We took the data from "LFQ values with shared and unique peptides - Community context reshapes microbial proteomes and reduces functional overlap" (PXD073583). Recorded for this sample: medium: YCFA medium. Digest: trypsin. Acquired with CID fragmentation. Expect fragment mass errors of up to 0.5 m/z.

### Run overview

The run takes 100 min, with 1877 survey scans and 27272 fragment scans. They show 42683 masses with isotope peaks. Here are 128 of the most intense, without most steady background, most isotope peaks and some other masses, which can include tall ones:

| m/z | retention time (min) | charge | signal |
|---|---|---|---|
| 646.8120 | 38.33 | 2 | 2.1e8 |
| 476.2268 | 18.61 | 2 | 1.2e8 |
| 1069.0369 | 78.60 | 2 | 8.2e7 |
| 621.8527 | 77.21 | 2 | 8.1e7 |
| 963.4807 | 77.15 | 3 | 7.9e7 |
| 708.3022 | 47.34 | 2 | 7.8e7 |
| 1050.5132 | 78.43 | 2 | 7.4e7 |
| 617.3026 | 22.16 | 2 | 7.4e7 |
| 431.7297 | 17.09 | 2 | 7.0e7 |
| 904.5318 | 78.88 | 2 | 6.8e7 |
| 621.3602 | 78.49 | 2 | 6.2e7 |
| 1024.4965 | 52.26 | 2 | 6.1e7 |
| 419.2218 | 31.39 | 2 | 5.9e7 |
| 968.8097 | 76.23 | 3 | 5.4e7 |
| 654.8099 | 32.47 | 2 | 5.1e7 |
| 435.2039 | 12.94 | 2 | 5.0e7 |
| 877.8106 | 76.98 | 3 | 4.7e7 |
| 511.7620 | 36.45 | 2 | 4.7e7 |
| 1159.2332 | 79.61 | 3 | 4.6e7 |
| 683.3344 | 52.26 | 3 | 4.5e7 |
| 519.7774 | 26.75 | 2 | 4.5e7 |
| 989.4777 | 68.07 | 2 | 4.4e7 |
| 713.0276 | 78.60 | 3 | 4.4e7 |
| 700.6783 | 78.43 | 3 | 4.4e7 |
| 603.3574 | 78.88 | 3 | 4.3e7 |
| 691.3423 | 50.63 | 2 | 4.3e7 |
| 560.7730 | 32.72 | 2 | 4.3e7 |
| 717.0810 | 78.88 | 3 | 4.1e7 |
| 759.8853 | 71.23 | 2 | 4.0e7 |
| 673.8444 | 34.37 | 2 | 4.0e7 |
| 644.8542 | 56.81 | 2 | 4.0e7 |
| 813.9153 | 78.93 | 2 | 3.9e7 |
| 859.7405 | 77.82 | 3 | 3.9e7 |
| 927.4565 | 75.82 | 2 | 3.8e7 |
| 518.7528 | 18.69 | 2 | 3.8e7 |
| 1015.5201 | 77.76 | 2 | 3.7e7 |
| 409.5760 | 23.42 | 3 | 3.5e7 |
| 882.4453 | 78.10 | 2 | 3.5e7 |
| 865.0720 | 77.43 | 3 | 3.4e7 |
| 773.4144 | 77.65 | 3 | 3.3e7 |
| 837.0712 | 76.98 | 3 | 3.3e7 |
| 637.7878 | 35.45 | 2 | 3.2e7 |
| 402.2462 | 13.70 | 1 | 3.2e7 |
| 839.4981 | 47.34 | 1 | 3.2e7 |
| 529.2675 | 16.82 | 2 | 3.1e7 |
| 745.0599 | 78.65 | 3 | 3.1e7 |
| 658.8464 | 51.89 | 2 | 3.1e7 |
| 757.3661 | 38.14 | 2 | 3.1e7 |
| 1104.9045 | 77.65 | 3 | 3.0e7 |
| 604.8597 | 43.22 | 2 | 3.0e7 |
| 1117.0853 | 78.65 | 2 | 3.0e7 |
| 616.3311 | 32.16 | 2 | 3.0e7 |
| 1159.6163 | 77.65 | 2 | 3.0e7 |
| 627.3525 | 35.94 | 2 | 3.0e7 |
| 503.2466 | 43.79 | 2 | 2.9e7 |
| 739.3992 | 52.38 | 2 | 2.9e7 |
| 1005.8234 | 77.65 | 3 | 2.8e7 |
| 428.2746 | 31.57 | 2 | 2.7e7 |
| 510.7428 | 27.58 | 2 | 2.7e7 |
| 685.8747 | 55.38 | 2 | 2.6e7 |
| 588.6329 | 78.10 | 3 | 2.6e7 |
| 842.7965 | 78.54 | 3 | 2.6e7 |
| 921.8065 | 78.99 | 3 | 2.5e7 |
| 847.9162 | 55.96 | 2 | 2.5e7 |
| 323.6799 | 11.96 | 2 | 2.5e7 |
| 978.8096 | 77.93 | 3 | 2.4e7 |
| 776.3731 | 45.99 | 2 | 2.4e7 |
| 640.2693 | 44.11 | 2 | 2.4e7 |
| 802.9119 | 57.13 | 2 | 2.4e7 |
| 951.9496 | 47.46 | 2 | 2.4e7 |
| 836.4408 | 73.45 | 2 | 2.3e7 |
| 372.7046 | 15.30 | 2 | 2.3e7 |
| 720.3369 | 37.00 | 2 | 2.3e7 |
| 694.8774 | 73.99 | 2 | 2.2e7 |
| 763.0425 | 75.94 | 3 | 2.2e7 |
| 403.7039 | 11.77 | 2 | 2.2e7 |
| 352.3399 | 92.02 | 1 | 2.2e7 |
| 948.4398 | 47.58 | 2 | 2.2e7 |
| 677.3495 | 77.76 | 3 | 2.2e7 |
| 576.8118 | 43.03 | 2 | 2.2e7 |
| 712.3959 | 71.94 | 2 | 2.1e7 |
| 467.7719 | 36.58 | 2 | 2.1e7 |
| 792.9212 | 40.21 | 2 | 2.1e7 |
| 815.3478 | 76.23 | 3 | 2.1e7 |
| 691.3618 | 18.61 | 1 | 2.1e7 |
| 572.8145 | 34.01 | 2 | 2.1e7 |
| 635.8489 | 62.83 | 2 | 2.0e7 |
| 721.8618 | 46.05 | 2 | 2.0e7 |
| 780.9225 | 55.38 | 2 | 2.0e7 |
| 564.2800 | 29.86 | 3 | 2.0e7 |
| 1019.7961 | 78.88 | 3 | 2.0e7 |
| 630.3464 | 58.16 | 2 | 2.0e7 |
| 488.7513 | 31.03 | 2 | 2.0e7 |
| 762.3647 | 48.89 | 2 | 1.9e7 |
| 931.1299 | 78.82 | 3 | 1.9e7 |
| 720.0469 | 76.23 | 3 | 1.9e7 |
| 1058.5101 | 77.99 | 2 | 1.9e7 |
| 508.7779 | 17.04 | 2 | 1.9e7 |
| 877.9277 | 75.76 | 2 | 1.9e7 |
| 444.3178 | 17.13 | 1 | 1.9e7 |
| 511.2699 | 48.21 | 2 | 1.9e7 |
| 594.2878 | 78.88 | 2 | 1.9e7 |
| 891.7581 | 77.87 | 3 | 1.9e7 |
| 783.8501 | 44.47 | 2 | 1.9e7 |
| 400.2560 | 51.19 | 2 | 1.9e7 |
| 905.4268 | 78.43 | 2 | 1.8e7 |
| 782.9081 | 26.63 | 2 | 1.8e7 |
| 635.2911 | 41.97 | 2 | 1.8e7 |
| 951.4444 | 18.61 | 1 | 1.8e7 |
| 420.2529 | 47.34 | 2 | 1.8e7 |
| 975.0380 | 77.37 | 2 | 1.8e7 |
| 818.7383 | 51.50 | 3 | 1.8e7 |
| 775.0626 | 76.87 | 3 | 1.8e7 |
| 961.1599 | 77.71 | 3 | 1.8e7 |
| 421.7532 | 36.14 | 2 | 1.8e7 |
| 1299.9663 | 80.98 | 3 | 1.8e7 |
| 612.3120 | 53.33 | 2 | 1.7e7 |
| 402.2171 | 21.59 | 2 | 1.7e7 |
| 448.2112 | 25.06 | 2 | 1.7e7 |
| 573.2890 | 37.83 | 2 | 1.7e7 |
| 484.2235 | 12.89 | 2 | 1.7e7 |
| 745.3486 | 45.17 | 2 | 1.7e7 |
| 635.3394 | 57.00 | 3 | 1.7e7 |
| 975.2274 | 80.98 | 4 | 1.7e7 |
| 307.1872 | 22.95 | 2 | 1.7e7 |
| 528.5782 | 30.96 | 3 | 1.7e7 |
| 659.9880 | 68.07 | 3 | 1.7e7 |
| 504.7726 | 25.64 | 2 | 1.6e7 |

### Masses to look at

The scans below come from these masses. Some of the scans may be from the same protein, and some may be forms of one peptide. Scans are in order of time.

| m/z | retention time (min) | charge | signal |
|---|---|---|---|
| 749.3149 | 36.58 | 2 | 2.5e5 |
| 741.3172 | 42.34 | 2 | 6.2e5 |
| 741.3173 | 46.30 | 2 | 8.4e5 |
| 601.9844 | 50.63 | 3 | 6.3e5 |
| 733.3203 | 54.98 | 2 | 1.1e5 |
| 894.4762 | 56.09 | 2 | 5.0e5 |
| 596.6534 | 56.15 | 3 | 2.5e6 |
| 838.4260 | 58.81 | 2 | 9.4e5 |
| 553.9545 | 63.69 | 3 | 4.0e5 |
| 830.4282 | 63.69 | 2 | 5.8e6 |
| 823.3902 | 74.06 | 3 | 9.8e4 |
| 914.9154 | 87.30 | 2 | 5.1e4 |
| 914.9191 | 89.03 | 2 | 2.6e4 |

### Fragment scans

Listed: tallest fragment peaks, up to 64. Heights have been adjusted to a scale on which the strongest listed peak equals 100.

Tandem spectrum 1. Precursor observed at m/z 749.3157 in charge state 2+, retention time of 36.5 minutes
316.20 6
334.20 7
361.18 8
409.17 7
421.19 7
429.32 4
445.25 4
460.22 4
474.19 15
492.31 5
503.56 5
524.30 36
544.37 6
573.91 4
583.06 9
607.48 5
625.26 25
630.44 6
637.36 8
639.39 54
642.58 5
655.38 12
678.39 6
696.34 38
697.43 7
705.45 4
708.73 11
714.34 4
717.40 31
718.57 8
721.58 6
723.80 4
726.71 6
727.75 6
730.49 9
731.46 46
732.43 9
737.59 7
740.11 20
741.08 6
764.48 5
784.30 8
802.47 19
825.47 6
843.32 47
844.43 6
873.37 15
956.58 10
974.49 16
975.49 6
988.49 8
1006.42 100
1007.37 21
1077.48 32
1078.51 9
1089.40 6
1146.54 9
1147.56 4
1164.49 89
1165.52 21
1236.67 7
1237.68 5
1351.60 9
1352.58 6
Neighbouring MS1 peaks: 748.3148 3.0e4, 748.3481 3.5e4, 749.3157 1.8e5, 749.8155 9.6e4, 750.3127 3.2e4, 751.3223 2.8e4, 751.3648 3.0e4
Peak assignments: 409.17: y3 +M(ox)DK; 524.30: y4 +D; 625.26: y5 +T; 696.34: y6 +A; 843.32: y7 +M(ox); 1006.42: y8 +Y; 1077.48: y9 +A; 1164.49: y10 +S; 583.06: y10(2+); 639.39: y11(2+) +I; 334.20: b3 +GYI; 421.19: b4 +S; 492.31: b5 +A; 655.38: b6 +Y; 802.47: b7 +M(ox); 873.37: b8 +A; 974.49: b9 +T; 1089.40: b10 +D; 1236.67: b11 +M(ox); 1351.60: b12 +D; 678.39: y6-H2O; 825.47: y7-H2O; 988.49: y8-H2O; 1146.54: y10-H2O; 316.20: b3-H2O; 474.19: b5-H2O; 637.36: b6-H2O; 784.30: b7-H2O; 956.58: b9-H2O; 697.43: y6 M+1; 844.43: y7 M+1; 975.49: b9 M+1; 1007.37: y8 M+1; 1078.51: y9 M+1; 1165.52: y10 M+1; 1237.68: b11 M+1; 1352.58: b12 M+1
Peptide call: GYISAYM(ox)ATDM(ox)DK
Conf.: 0.99

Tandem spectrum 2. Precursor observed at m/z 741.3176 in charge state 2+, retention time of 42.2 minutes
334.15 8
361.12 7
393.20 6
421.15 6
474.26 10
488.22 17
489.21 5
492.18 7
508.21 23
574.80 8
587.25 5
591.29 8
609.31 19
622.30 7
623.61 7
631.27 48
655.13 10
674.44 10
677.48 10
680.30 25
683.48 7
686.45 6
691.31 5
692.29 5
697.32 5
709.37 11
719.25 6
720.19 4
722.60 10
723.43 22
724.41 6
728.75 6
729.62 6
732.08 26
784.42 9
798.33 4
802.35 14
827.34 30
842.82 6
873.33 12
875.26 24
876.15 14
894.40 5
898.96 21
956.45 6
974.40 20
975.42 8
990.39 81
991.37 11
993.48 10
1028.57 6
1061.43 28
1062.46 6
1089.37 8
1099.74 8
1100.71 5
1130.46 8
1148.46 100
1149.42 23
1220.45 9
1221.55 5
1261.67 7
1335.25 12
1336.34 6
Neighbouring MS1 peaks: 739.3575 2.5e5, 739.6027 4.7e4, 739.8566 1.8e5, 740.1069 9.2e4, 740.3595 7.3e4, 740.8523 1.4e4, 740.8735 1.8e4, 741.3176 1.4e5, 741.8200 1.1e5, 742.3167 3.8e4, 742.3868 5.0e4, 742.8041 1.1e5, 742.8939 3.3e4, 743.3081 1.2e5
Against scan 1, this peptide measures about 16.00 Da lighter. The peaks in common include scan 1's b3, b4, b5, b7, b8, b9 and b10. Shifted by that mass: scan 1's b11 to 1220.45, y4 to 508.21, y5 to 609.31, y6 to 680.30, y7 to 827.34.
Peak assignments: 508.21: y4; 609.31: y5 +T; 680.30: y6 +A; 827.34: y7 +M(ox); 990.39: y8 +Y; 1061.43: y9 +A; 1148.46: y10 +S; 574.80: y10(2+); 1261.67: y11 +I; 631.27: y11(2+); 334.15: b3 +GYI; 421.15: b4 +S; 492.18: b5 +A; 802.35: b7 +YM(ox); 873.33: b8 +A; 974.40: b9 +T; 1089.37: b10 +D; 1220.45: b11 +M; 591.29: y5-H2O; 1130.46: y10-H2O; 622.30: y11-H2O(2+); 474.26: b5-H2O; 784.42: b7-H2O; 956.45: b9-H2O; 975.42: b9 M+1; 991.37: y8 M+1; 1062.46: y9 M+1; 1149.42: y10 M+1; 1221.55: b11 M+1
Peptide call: GYISAYM(ox)ATDMDK
Conf.: 0.99

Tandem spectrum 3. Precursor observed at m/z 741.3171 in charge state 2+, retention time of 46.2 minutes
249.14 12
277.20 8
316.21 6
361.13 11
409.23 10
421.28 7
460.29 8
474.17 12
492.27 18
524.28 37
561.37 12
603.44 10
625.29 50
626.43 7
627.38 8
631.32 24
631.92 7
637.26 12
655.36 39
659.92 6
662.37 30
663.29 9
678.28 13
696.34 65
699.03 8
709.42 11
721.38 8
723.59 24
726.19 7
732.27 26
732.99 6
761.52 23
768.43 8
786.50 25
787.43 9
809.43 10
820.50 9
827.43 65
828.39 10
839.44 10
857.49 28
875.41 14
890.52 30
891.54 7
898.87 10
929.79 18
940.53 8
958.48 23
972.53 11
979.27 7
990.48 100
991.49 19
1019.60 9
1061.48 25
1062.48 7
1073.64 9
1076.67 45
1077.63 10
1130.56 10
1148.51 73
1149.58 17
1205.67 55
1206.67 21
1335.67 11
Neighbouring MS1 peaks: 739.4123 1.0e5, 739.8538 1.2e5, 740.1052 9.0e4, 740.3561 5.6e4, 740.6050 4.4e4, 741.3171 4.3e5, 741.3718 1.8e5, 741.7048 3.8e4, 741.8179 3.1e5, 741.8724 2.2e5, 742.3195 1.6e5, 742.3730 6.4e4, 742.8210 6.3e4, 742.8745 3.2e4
The same precursor as scan 2, but 4 min later. A modification may sit on another residue here, which would move the fragments between the two sites. Shared peaks include scan 2's b4, b5, y7, y8, y9, y10 and y11(2+).
Peak assignments: 409.23: y3 +M(ox)DK; 524.28: y4 +D; 625.29: y5 +T; 696.34: y6 +A; 827.43: y7 +M; 990.48: y8 +Y; 1061.48: y9 +A; 1148.51: y10 +S; 631.32: y11(2+) +I; 421.28: b4; 492.27: b5 +A; 655.36: b6 +Y; 786.50: b7 +M; 857.49: b8 +A; 958.48: b9 +T; 1073.64: b10 +D; 1335.67: b12 +M(ox)D; 678.28: y6-H2O; 316.21: b3-H2O; 637.26: b6-H2O; 768.43: b7-H2O; 839.44: b8-H2O; 940.53: b9-H2O; 627.38: a6; 732.27: p-H2O(2+); 626.43: y5 M+1; 787.43: b7 M+1; 828.39: y7 M+1; 991.49: y8 M+1; 1062.48: y9 M+1; 1149.58: y10 M+1
Peptide call: GYISAYMATDM(ox)DK
Conf.: 0.99

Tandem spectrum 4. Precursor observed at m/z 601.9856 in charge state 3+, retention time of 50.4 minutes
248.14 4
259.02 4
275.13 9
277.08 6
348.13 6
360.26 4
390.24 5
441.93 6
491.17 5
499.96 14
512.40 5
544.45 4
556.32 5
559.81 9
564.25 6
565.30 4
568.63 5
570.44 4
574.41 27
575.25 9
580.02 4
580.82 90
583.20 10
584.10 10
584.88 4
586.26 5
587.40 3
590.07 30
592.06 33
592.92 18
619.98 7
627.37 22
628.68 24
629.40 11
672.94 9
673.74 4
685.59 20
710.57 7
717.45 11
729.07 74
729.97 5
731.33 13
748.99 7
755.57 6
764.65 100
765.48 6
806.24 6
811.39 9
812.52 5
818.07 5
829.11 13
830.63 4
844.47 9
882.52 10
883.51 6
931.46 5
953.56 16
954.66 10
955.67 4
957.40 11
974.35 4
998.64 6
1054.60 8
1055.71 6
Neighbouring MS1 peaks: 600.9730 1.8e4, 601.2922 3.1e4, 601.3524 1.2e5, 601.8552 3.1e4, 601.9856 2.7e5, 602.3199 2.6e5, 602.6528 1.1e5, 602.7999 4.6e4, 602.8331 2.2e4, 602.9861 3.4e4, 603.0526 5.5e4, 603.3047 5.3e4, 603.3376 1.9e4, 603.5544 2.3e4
Peak assignments: 275.13: y2 +KK; 390.24: y3 +D; 717.45: y6 +LIT; 830.63: y7 +I; 998.64: y9 +PA; 499.96: y9(2+); 564.25: y10(2+) +E; 628.68: y11(2+) +E; 685.59: y12(2+) +L; 729.07: y13(2+) +S; 764.65: y14(2+) +A; 829.11: y15(2+) +E; 277.08: b2 +M(ox)E; 348.13: b3 +A; 806.24: b7; 974.35: b9 +PA; 544.45: b10(2+) +I; 586.26: y5-H2O; 259.02: b2-H2O; 592.06: b11-H2O(2+)
Peptide call: M(ox)EASLEEPAILITDKK
Conf.: 0.99

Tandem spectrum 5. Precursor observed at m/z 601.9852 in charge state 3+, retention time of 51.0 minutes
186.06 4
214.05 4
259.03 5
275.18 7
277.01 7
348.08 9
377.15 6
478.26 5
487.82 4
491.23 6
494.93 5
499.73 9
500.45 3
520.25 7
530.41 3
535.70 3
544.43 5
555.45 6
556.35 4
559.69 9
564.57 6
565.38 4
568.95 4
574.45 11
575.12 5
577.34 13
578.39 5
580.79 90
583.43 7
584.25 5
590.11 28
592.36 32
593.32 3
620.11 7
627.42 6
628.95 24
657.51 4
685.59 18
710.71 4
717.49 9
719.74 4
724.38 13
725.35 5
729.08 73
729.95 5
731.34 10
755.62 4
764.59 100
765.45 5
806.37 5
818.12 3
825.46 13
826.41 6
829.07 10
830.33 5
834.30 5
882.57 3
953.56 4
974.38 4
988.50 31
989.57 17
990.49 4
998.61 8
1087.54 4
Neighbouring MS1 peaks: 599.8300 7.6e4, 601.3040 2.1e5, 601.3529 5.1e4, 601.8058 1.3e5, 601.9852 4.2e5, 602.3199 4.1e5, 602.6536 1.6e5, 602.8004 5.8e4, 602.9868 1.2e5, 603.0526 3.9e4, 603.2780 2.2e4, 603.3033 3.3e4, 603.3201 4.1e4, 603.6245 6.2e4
The same precursor as scan 4. Shared peaks include that scan's y6, y9, y9(2+), y11(2+), y12(2+), y13(2+), y14(2+) and y15(2+).
Peak assignments: 275.18: y2 +KK; 491.23: y4 +TD; 717.49: y6 +LI; 998.61: y9 +PAI; 499.73: y9(2+); 628.95: y11(2+) +EE; 685.59: y12(2+) +L; 729.08: y13(2+) +S; 764.59: y14(2+) +A; 829.07: y15(2+) +E; 277.01: b2 +M(ox)E; 348.08: b3 +A; 806.37: b7; 974.38: b9 +PA; 487.82: b9(2+); 1087.54: b10 +I; 544.43: b10(2+); 657.51: b12(2+) +LI; 259.03: b2-H2O; 520.25: a5
Peptide call: M(ox)EASLEEPAILITDKK
Conf.: 0.99

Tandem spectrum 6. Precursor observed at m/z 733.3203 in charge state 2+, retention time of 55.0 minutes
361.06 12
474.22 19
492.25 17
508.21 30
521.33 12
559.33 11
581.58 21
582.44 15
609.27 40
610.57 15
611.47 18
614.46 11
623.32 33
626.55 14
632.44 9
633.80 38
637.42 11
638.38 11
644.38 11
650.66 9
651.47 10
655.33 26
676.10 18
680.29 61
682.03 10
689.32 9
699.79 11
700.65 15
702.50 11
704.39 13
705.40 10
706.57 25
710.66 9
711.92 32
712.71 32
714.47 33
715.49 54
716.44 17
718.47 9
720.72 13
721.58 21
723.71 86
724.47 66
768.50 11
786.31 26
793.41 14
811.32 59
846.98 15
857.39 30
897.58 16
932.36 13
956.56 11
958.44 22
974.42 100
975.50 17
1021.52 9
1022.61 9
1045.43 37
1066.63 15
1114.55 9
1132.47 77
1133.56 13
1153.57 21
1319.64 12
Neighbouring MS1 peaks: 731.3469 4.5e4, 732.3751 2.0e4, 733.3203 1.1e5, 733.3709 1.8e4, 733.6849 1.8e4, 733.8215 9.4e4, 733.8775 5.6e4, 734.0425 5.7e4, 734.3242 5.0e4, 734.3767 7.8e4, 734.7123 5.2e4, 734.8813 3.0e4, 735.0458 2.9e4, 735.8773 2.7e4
Against scan 3, this peptide measures about 15.99 Da lighter. The peaks in common include scan 3's b5, b6, b7, b8 and b9. Moved by the same mass: scan 3's b12 to 1319.64, y4 to 508.21, y5 to 609.27, y6 to 680.29, y7 to 811.32.
Peak assignments: 508.21: y4; 609.27: y5 +T; 680.29: y6 +A; 811.32: y7 +M; 974.42: y8 +Y; 1045.43: y9 +A; 1132.47: y10 +S; 623.32: y11(2+) +I; 492.25: b5; 655.33: b6 +Y; 786.31: b7 +M; 857.39: b8 +A; 958.44: b9 +T; 1319.64: b12 +DMD; 474.22: b5-H2O; 975.50: y8 M+1; 1133.56: y10 M+1
Peptide call: GYISAYMATDMDK
Conf.: 0.99

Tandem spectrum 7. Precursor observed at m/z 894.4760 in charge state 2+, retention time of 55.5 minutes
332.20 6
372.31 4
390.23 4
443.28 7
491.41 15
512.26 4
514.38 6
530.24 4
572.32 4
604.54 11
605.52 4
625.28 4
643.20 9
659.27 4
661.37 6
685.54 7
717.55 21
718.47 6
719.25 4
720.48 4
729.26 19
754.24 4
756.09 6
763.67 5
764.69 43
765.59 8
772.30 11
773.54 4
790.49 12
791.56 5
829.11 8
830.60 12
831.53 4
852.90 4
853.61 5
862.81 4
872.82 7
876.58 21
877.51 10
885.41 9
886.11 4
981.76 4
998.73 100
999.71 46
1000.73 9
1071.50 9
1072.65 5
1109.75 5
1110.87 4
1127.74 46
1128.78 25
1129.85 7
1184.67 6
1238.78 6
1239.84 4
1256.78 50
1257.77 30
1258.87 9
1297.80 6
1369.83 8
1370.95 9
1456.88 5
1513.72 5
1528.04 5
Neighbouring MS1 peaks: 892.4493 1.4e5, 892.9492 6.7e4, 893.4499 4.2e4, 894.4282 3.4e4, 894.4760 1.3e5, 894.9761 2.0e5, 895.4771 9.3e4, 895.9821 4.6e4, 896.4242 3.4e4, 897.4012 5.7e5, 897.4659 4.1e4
Relative to scan 5, this peptide measures about 16.00 Da lighter. The peaks in common include scan 5's y4, y6, y9, y12(2+), y13(2+), y14(2+) and y15(2+). Shifted by that mass: scan 5's b3 to 332.20, b7 to 790.49, b10 to 1071.50.
Peak assignments: 390.23: y3 +DKK; 491.41: y4 +T; 604.54: y5 +I; 717.55: y6 +L; 830.60: y7 +I; 998.73: y9 +PA; 1127.74: y10 +E; 1256.78: y11 +E; 1369.83: y12 +L; 685.54: y12(2+); 1456.88: y13 +S; 729.26: y13(2+); 1528.04: y14 +A; 764.69: y14(2+); 829.11: y15(2+) +E; 332.20: b3 +MEA; 661.37: b6 +SLE; 790.49: b7 +E; 1071.50: b10 +PAI; 1184.67: b11 +L; 1297.80: b12 +I; 1513.72: b14 +TD; 372.31: y3-H2O; 981.76: y9-NH3; 1109.75: y10-H2O; 1238.78: y11-H2O; 514.38: b5-H2O; 772.30: b7-H2O; 885.41: p-H2O(2+); 605.52: y5 M+1; 718.47: y6 M+1; 791.56: b7 M+1; 831.53: y7 M+1; 999.71: y9 M+1; 1072.65: b10 M+1; 1110.87: y10-H2O M+1; 1128.78: y10 M+1; 1257.77: y11 M+1
Peptide call: MEASLEEPAILITDKK
Conf.: 0.99

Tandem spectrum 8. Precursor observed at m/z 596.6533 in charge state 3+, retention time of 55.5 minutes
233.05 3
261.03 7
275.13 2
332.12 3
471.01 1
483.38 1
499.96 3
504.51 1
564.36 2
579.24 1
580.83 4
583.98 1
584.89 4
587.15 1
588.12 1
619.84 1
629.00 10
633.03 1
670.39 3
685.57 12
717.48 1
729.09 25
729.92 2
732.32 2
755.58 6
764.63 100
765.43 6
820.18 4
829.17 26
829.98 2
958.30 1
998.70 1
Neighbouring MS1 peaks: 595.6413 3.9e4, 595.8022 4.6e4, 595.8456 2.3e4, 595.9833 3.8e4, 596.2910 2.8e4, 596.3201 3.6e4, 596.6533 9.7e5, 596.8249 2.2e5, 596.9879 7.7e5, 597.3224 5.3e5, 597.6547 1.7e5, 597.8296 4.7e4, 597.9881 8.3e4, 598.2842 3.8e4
Same neutral mass as scan 7, in a different charge state and at about the same time. Shared peaks include scan 7's b3, y9, y12(2+), y13(2+), y14(2+) and y15(2+).
Peak assignments: 998.70: y9; 499.96: y9(2+); 629.00: y11(2+) +EE; 685.57: y12(2+) +L; 729.09: y13(2+) +S; 764.63: y14(2+) +A; 829.17: y15(2+) +E; 261.03: b2 +ME; 332.12: b3 +A; 755.58: y14-H2O(2+); 233.05: a2
Peptide call: MEASLEEPAILITDKK
Conf.: 0.99

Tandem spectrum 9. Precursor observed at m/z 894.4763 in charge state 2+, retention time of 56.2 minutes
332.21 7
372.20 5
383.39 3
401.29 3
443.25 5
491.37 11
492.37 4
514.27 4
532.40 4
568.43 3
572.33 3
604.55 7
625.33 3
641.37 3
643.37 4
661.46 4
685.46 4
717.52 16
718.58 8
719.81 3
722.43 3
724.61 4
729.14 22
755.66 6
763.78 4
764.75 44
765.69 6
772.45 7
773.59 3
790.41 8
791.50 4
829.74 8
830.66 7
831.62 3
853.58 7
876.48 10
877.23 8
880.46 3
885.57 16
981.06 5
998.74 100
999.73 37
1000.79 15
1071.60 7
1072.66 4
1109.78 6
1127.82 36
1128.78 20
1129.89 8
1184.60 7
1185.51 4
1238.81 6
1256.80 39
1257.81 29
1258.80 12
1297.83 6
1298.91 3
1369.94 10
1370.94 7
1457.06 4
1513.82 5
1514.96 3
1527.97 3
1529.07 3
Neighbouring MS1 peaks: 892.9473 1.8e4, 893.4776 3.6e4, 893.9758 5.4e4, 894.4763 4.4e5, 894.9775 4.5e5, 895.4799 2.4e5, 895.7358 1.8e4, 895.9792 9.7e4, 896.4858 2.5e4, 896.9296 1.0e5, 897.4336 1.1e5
The same neutral mass as scan 8, in a different charge state. Recurring here: that scan's b3, y9, y12(2+), y13(2+) and y14(2+).
Peak assignments: 491.37: y4; 604.55: y5 +I; 717.52: y6 +L; 830.66: y7 +I; 998.74: y9 +PA; 1127.82: y10 +E; 1256.80: y11 +E; 1369.94: y12 +L; 685.46: y12(2+); 1457.06: y13 +S; 729.14: y13(2+); 1527.97: y14 +A; 764.75: y14(2+); 332.21: b3 +MEA; 532.40: b5 +SL; 661.46: b6 +E; 790.41: b7 +E; 1071.60: b10 +PAI; 1184.60: b11 +L; 1297.83: b12 +I; 1513.82: b14 +TD; 1109.78: y10-H2O; 1238.81: y11-H2O; 401.29: b4-H2O; 514.27: b5-H2O; 643.37: b6-H2O; 772.45: b7-H2O; 885.57: p-H2O(2+); 492.37: y4 M+1; 718.58: y6 M+1; 773.59: b7-H2O M+1; 791.50: b7 M+1; 831.62: y7 M+1; 999.73: y9 M+1; 1072.66: b10 M+1; 1128.78: y10 M+1; 1185.51: b11 M+1; 1257.81: y11 M+1; 1298.91: b12 M+1; 1370.94: y12 M+1; 1514.96: b14 M+1; 1529.07: y14 M+1
Peptide call: MEASLEEPAILITDKK
Conf.: 0.99

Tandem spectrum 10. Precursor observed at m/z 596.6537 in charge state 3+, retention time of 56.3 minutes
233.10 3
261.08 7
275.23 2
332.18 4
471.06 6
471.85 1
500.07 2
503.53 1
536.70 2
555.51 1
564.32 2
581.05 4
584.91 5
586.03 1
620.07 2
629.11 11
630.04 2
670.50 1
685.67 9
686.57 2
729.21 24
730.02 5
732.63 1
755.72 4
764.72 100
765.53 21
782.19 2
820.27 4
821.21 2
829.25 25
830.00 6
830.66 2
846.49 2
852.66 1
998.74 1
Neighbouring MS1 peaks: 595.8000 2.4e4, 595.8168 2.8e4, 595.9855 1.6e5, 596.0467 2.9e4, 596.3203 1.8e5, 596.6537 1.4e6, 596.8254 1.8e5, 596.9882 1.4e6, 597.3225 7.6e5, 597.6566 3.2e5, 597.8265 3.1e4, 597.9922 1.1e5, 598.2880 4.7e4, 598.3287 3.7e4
The same precursor as scan 8. Shared peaks include that scan's b2, b3, y9(2+), y11(2+), y12(2+), y13(2+), y14(2+) and y15(2+).
Peak assignments: 500.07: y9(2+); 629.11: y11(2+) +EE; 685.67: y12(2+) +L; 729.21: y13(2+) +S; 764.72: y14(2+) +A; 829.25: y15(2+) +E; 261.08: b2 +ME; 332.18: b3 +A; 233.10: a2
Peptide call: MEASLEEPAILITDKK
Conf.: 0.99

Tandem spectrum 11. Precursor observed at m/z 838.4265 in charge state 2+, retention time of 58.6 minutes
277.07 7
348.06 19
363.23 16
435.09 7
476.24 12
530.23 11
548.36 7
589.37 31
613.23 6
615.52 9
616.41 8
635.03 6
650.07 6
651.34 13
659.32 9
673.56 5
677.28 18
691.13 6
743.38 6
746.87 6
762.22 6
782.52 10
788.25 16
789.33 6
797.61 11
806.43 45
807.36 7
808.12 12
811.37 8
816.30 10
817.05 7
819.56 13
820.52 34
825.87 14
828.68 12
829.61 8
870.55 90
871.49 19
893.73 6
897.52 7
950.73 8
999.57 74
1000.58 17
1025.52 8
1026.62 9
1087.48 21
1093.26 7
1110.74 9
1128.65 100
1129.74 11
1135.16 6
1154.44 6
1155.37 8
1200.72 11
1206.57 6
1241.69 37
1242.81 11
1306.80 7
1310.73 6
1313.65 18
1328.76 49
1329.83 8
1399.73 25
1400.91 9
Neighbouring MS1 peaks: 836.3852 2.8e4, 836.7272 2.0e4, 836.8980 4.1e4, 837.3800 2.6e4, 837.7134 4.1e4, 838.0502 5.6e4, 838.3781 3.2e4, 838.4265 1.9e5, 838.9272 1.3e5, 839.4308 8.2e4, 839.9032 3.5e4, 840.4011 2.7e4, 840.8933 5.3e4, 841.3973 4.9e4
Relative to scan 5, this peptide measures about 128.10 Da lighter. Shared peaks include that scan's b2, b3, b7 and b10. Shifted by that mass: scan 5's y4 to 363.23 (y3 here), y6 to 589.37 (y5 here), y9 to 870.55 (y8 here).
Peak assignments: 363.23: y3 +TDK; 476.24: y4 +I; 589.37: y5 +L; 870.55: y8 +PAI; 999.57: y9 +E; 1128.65: y10 +E; 1241.69: y11 +L; 1328.76: y12 +S; 1399.73: y13 +A; 277.07: b2 +M(ox)E; 348.06: b3 +A; 435.09: b4 +S; 548.36: b5 +L; 677.28: b6 +E; 806.43: b7 +E; 1087.48: b10 +PAI; 1200.72: b11 +L; 1313.65: b12 +I; 1310.73: y12-H2O; 530.23: b5-H2O; 659.32: b6-H2O; 788.25: b7-H2O; 807.36: b7 M+1; 871.49: y8 M+1; 1000.58: y9 M+1; 1129.74: y10 M+1; 1242.81: y11 M+1; 1329.83: y12 M+1; 1400.91: y13 M+1
Peptide call: M(ox)EASLEEPAILITDK
Conf.: 0.99

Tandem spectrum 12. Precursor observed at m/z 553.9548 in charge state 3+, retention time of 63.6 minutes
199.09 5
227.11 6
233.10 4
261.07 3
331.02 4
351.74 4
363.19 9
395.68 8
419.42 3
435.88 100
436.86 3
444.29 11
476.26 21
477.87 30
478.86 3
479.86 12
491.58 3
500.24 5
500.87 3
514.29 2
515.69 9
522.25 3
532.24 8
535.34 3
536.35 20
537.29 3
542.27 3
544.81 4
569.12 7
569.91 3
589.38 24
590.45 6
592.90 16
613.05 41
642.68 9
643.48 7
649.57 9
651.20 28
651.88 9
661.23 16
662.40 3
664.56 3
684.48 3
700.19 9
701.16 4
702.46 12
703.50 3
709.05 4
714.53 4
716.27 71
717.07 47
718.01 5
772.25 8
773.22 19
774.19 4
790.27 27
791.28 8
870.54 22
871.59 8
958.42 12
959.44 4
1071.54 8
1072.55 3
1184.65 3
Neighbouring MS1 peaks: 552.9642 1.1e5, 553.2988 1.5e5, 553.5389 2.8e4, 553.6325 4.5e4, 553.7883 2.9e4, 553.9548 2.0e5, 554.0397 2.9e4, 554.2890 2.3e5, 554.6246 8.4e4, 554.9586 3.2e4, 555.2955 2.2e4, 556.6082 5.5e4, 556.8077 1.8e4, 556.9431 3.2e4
Compared with scan 11, this peptide measures about 16.00 Da lighter. Recurring here: that scan's y3, y4, y5 and y8. Shifted by that mass: scan 11's b2 to 261.07, b5 to 532.24, b6 to 661.23, b7 to 790.27, b10 to 1071.54.
Peak assignments: 363.19: y3 +TDK; 476.26: y4 +I; 589.38: y5 +L; 702.46: y6 +I; 351.74: y6(2+); 870.54: y8 +PA; 435.88: y8(2+); 500.24: y9(2+) +E; 261.07: b2 +ME; 532.24: b5 +ASL; 661.23: b6 +E; 790.27: b7 +E; 395.68: b7(2+); 444.29: b8(2+) +P; 958.42: b9 +A; 479.86: b9(2+); 1071.54: b10 +I; 536.35: b10(2+); 1184.65: b11 +L; 592.90: b11(2+); 649.57: b12(2+) +I; 684.48: y6-H2O; 514.29: b5-H2O; 233.10: a2; 700.19: b13(2+) or y13(2+); 590.45: y5 M+1; 662.40: b6 M+1; 703.50: y6 M+1; 791.28: b7 M+1; 871.59: y8 M+1; 959.44: b9 M+1; 1072.55: b10 M+1
Peptide call: MEASLEEPAILITDK
Conf.: 0.99

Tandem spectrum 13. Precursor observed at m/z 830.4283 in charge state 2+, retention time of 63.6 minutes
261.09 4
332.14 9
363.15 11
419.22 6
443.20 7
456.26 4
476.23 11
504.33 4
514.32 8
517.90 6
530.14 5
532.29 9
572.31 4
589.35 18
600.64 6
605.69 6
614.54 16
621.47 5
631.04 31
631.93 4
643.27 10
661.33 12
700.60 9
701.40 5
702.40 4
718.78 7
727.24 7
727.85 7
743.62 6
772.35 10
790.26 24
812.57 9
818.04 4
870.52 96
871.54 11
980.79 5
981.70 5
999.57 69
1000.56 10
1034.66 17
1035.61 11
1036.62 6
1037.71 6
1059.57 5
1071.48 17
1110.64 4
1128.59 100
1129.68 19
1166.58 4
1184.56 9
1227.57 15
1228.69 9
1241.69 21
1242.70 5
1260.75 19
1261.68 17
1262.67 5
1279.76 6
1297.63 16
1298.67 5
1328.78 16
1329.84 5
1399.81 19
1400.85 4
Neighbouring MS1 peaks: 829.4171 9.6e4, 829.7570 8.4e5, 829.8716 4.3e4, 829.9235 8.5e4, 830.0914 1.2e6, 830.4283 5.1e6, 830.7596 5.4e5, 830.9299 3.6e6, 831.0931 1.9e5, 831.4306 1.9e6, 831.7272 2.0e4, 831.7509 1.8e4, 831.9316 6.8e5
Same neutral mass as scan 12, in a different charge state and at about the same time. The peaks in common include scan 12's b7, b10, b11, y3, y4, y5, y6 and y8.
Peak assignments: 363.15: y3 +TDK; 476.23: y4 +I; 589.35: y5 +L; 702.40: y6 +I; 870.52: y8 +PA; 999.57: y9 +E; 1128.59: y10 +E; 1241.69: y11 +L; 621.47: y11(2+); 1328.78: y12 +S; 1399.81: y13 +A; 700.60: y13(2+); 261.09: b2 +ME; 332.14: b3 +A; 419.22: b4 +S; 532.29: b5 +L; 661.33: b6 +E; 790.26: b7 +E; 1071.48: b10 +PAI; 1184.56: b11 +L; 1297.63: b12 +I; 572.31: y5-NH3; 981.70: y9-H2O; 1110.64: y10-H2O; 514.32: b5-H2O; 643.27: b6-H2O; 772.35: b7-H2O; 1166.58: b11-H2O; 1279.76: b12-H2O; 504.33: a5; 871.54: y8 M+1; 1000.56: y9 M+1; 1129.68: y10 M+1; 1242.70: y11 M+1; 1298.67: b12 M+1; 1329.84: y12 M+1; 1400.85: y13 M+1
Peptide call: MEASLEEPAILITDK
Conf.: 0.99

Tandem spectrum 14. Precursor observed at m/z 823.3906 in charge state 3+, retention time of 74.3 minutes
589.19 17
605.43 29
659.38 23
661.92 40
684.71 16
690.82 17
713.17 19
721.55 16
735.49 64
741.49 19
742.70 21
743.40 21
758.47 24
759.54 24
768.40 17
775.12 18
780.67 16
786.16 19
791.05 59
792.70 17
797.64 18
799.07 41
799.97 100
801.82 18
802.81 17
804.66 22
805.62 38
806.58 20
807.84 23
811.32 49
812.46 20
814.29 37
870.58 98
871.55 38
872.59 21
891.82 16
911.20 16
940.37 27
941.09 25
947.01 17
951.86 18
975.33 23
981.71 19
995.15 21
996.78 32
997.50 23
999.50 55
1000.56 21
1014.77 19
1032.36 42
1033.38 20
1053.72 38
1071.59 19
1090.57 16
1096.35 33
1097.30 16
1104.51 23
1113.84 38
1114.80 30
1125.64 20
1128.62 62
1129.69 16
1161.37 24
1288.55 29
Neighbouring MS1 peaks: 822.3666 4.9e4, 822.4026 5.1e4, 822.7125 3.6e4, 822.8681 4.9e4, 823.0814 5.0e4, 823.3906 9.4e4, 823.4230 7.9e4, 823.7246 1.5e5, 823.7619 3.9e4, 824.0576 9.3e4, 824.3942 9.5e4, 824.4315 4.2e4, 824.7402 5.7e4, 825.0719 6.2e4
Against scan 11, the neutral mass is about 792.31 Da heavier. The peaks in common include scan 11's y5, y8, y9 and y10.
Peak assignments: 589.19: y5; 870.58: y8 +PAI; 999.50: y9 +E; 1128.62: y10 +E; 1125.64: y20(2+); 735.49: b13(2+); 799.97: b14(2+) +E; 996.78: b18(2+); 1053.72: b19(2+) +I; 661.92: b12-H2O(2+); 940.37: b8 or b17(2+); 1161.37: y21(2+) or b21(2+); 871.55: y8 M+1; 1000.56: y9 M+1; 1129.69: y10 M+1
Peptide call: M(ox)ATDMDKMEASLEEPAILITDK
Conf.: 0.55
Other possibilities: MATDM(ox)DKMEASLEEPAILITDK - 0.35; MATDMDKM(ox)EASLEEPAILITDK - 0.05

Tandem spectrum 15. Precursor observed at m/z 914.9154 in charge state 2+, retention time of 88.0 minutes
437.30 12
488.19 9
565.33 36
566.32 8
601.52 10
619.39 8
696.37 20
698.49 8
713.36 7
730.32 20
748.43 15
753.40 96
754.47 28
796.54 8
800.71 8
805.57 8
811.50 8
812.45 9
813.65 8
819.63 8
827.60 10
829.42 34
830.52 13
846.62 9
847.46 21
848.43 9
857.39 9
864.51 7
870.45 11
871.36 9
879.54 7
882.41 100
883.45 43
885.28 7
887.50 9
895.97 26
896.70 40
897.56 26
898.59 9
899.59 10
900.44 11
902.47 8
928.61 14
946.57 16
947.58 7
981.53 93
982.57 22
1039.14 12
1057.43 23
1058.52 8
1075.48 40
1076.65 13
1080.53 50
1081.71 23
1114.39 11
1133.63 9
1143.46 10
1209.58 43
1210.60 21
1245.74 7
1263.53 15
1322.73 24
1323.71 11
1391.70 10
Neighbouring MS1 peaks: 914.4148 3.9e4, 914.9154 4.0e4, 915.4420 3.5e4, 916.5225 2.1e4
Peak assignments: 437.30: y3 +FDR; 883.45: y7; 619.39: b5; 847.46: b7 +DL; 946.57: b8 +V; 1075.48: b9 +E; 1263.53: b11 +GM; 488.19: b4-H2O; 829.42: b7-H2O; 928.61: b8-H2O; 1057.43: b9-H2O; 1245.74: b11-H2O; 830.52: b7-H2O M+1; 848.43: b7 M+1; 947.58: b8 M+1; 1076.65: b9 M+1
Peptide call: M(ox)QTELDLVEGMEFDR
Conf.: 0.90

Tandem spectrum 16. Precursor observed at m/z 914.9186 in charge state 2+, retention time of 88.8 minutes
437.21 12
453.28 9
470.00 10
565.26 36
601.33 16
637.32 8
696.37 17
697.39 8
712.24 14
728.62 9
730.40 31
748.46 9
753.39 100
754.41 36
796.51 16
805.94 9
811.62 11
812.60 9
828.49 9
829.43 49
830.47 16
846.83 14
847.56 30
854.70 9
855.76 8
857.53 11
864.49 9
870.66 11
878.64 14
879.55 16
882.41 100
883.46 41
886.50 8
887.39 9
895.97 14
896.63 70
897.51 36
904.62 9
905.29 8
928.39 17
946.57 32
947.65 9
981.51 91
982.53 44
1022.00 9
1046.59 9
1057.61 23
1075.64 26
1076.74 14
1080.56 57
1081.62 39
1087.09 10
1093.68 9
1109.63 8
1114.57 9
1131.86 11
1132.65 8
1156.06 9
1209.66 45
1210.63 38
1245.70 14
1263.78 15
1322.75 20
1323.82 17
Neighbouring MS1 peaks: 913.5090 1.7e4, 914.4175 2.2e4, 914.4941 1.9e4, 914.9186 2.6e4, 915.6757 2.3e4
Same precursor as scan 15. Shared peaks include that scan's b7, b8, b9, b11, y3 and y7.
Peak assignments: 437.21: y3 +FDR; 697.39: y5 +ME; 883.46: y7 +EG; 982.53: y8 +V; 1210.63: y10 +DL; 847.56: b7; 946.57: b8 +V; 1075.64: b9 +E; 1263.78: b11 +GM; 601.33: b5-H2O; 829.43: b7-H2O; 1057.61: b9-H2O; 1114.57: b10-H2O; 1245.70: b11-H2O; 947.65: b8 M+1; 1076.74: b9 M+1
Peptide call: M(ox)QTELDLVEGMEFDR
Conf.: 0.90

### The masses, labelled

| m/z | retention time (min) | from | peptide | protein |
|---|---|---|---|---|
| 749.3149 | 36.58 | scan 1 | GYISAYM(ox)ATDM(ox)DK | groEL |
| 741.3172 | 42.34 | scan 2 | GYISAYM(ox)ATDMDK | groEL |
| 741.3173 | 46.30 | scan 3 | GYISAYMATDM(ox)DK | groEL |
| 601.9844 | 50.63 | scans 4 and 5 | M(ox)EASLEEPAILITDKK | groEL |
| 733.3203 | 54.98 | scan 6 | GYISAYMATDMDK | groEL |
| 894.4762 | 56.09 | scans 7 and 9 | MEASLEEPAILITDKK | groEL |
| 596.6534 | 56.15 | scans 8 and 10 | MEASLEEPAILITDKK | groEL |
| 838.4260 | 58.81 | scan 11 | M(ox)EASLEEPAILITDK | groEL |
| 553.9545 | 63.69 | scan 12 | MEASLEEPAILITDK | groEL |
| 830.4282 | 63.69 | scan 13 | MEASLEEPAILITDK | groEL |
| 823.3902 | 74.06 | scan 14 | M(ox)ATDMDKMEASLEEPAILITDK (site uncertain) | groEL |
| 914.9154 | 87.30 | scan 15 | M(ox)QTELDLVEGMEFDR | groEL |
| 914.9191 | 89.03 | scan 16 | M(ox)QTELDLVEGMEFDR | groEL |

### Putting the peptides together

- Scans 1, 2, 3, 4, 5, 6, 7, 8, 9, 10, 11, 12, 13, 14, 15 and 16: 5 peptides of Chaperonin GroEL (groEL, A0A1M5YVS5, Butyrivibrio fibrisolvens). These scans cover residues 181-224 of its 538 residues.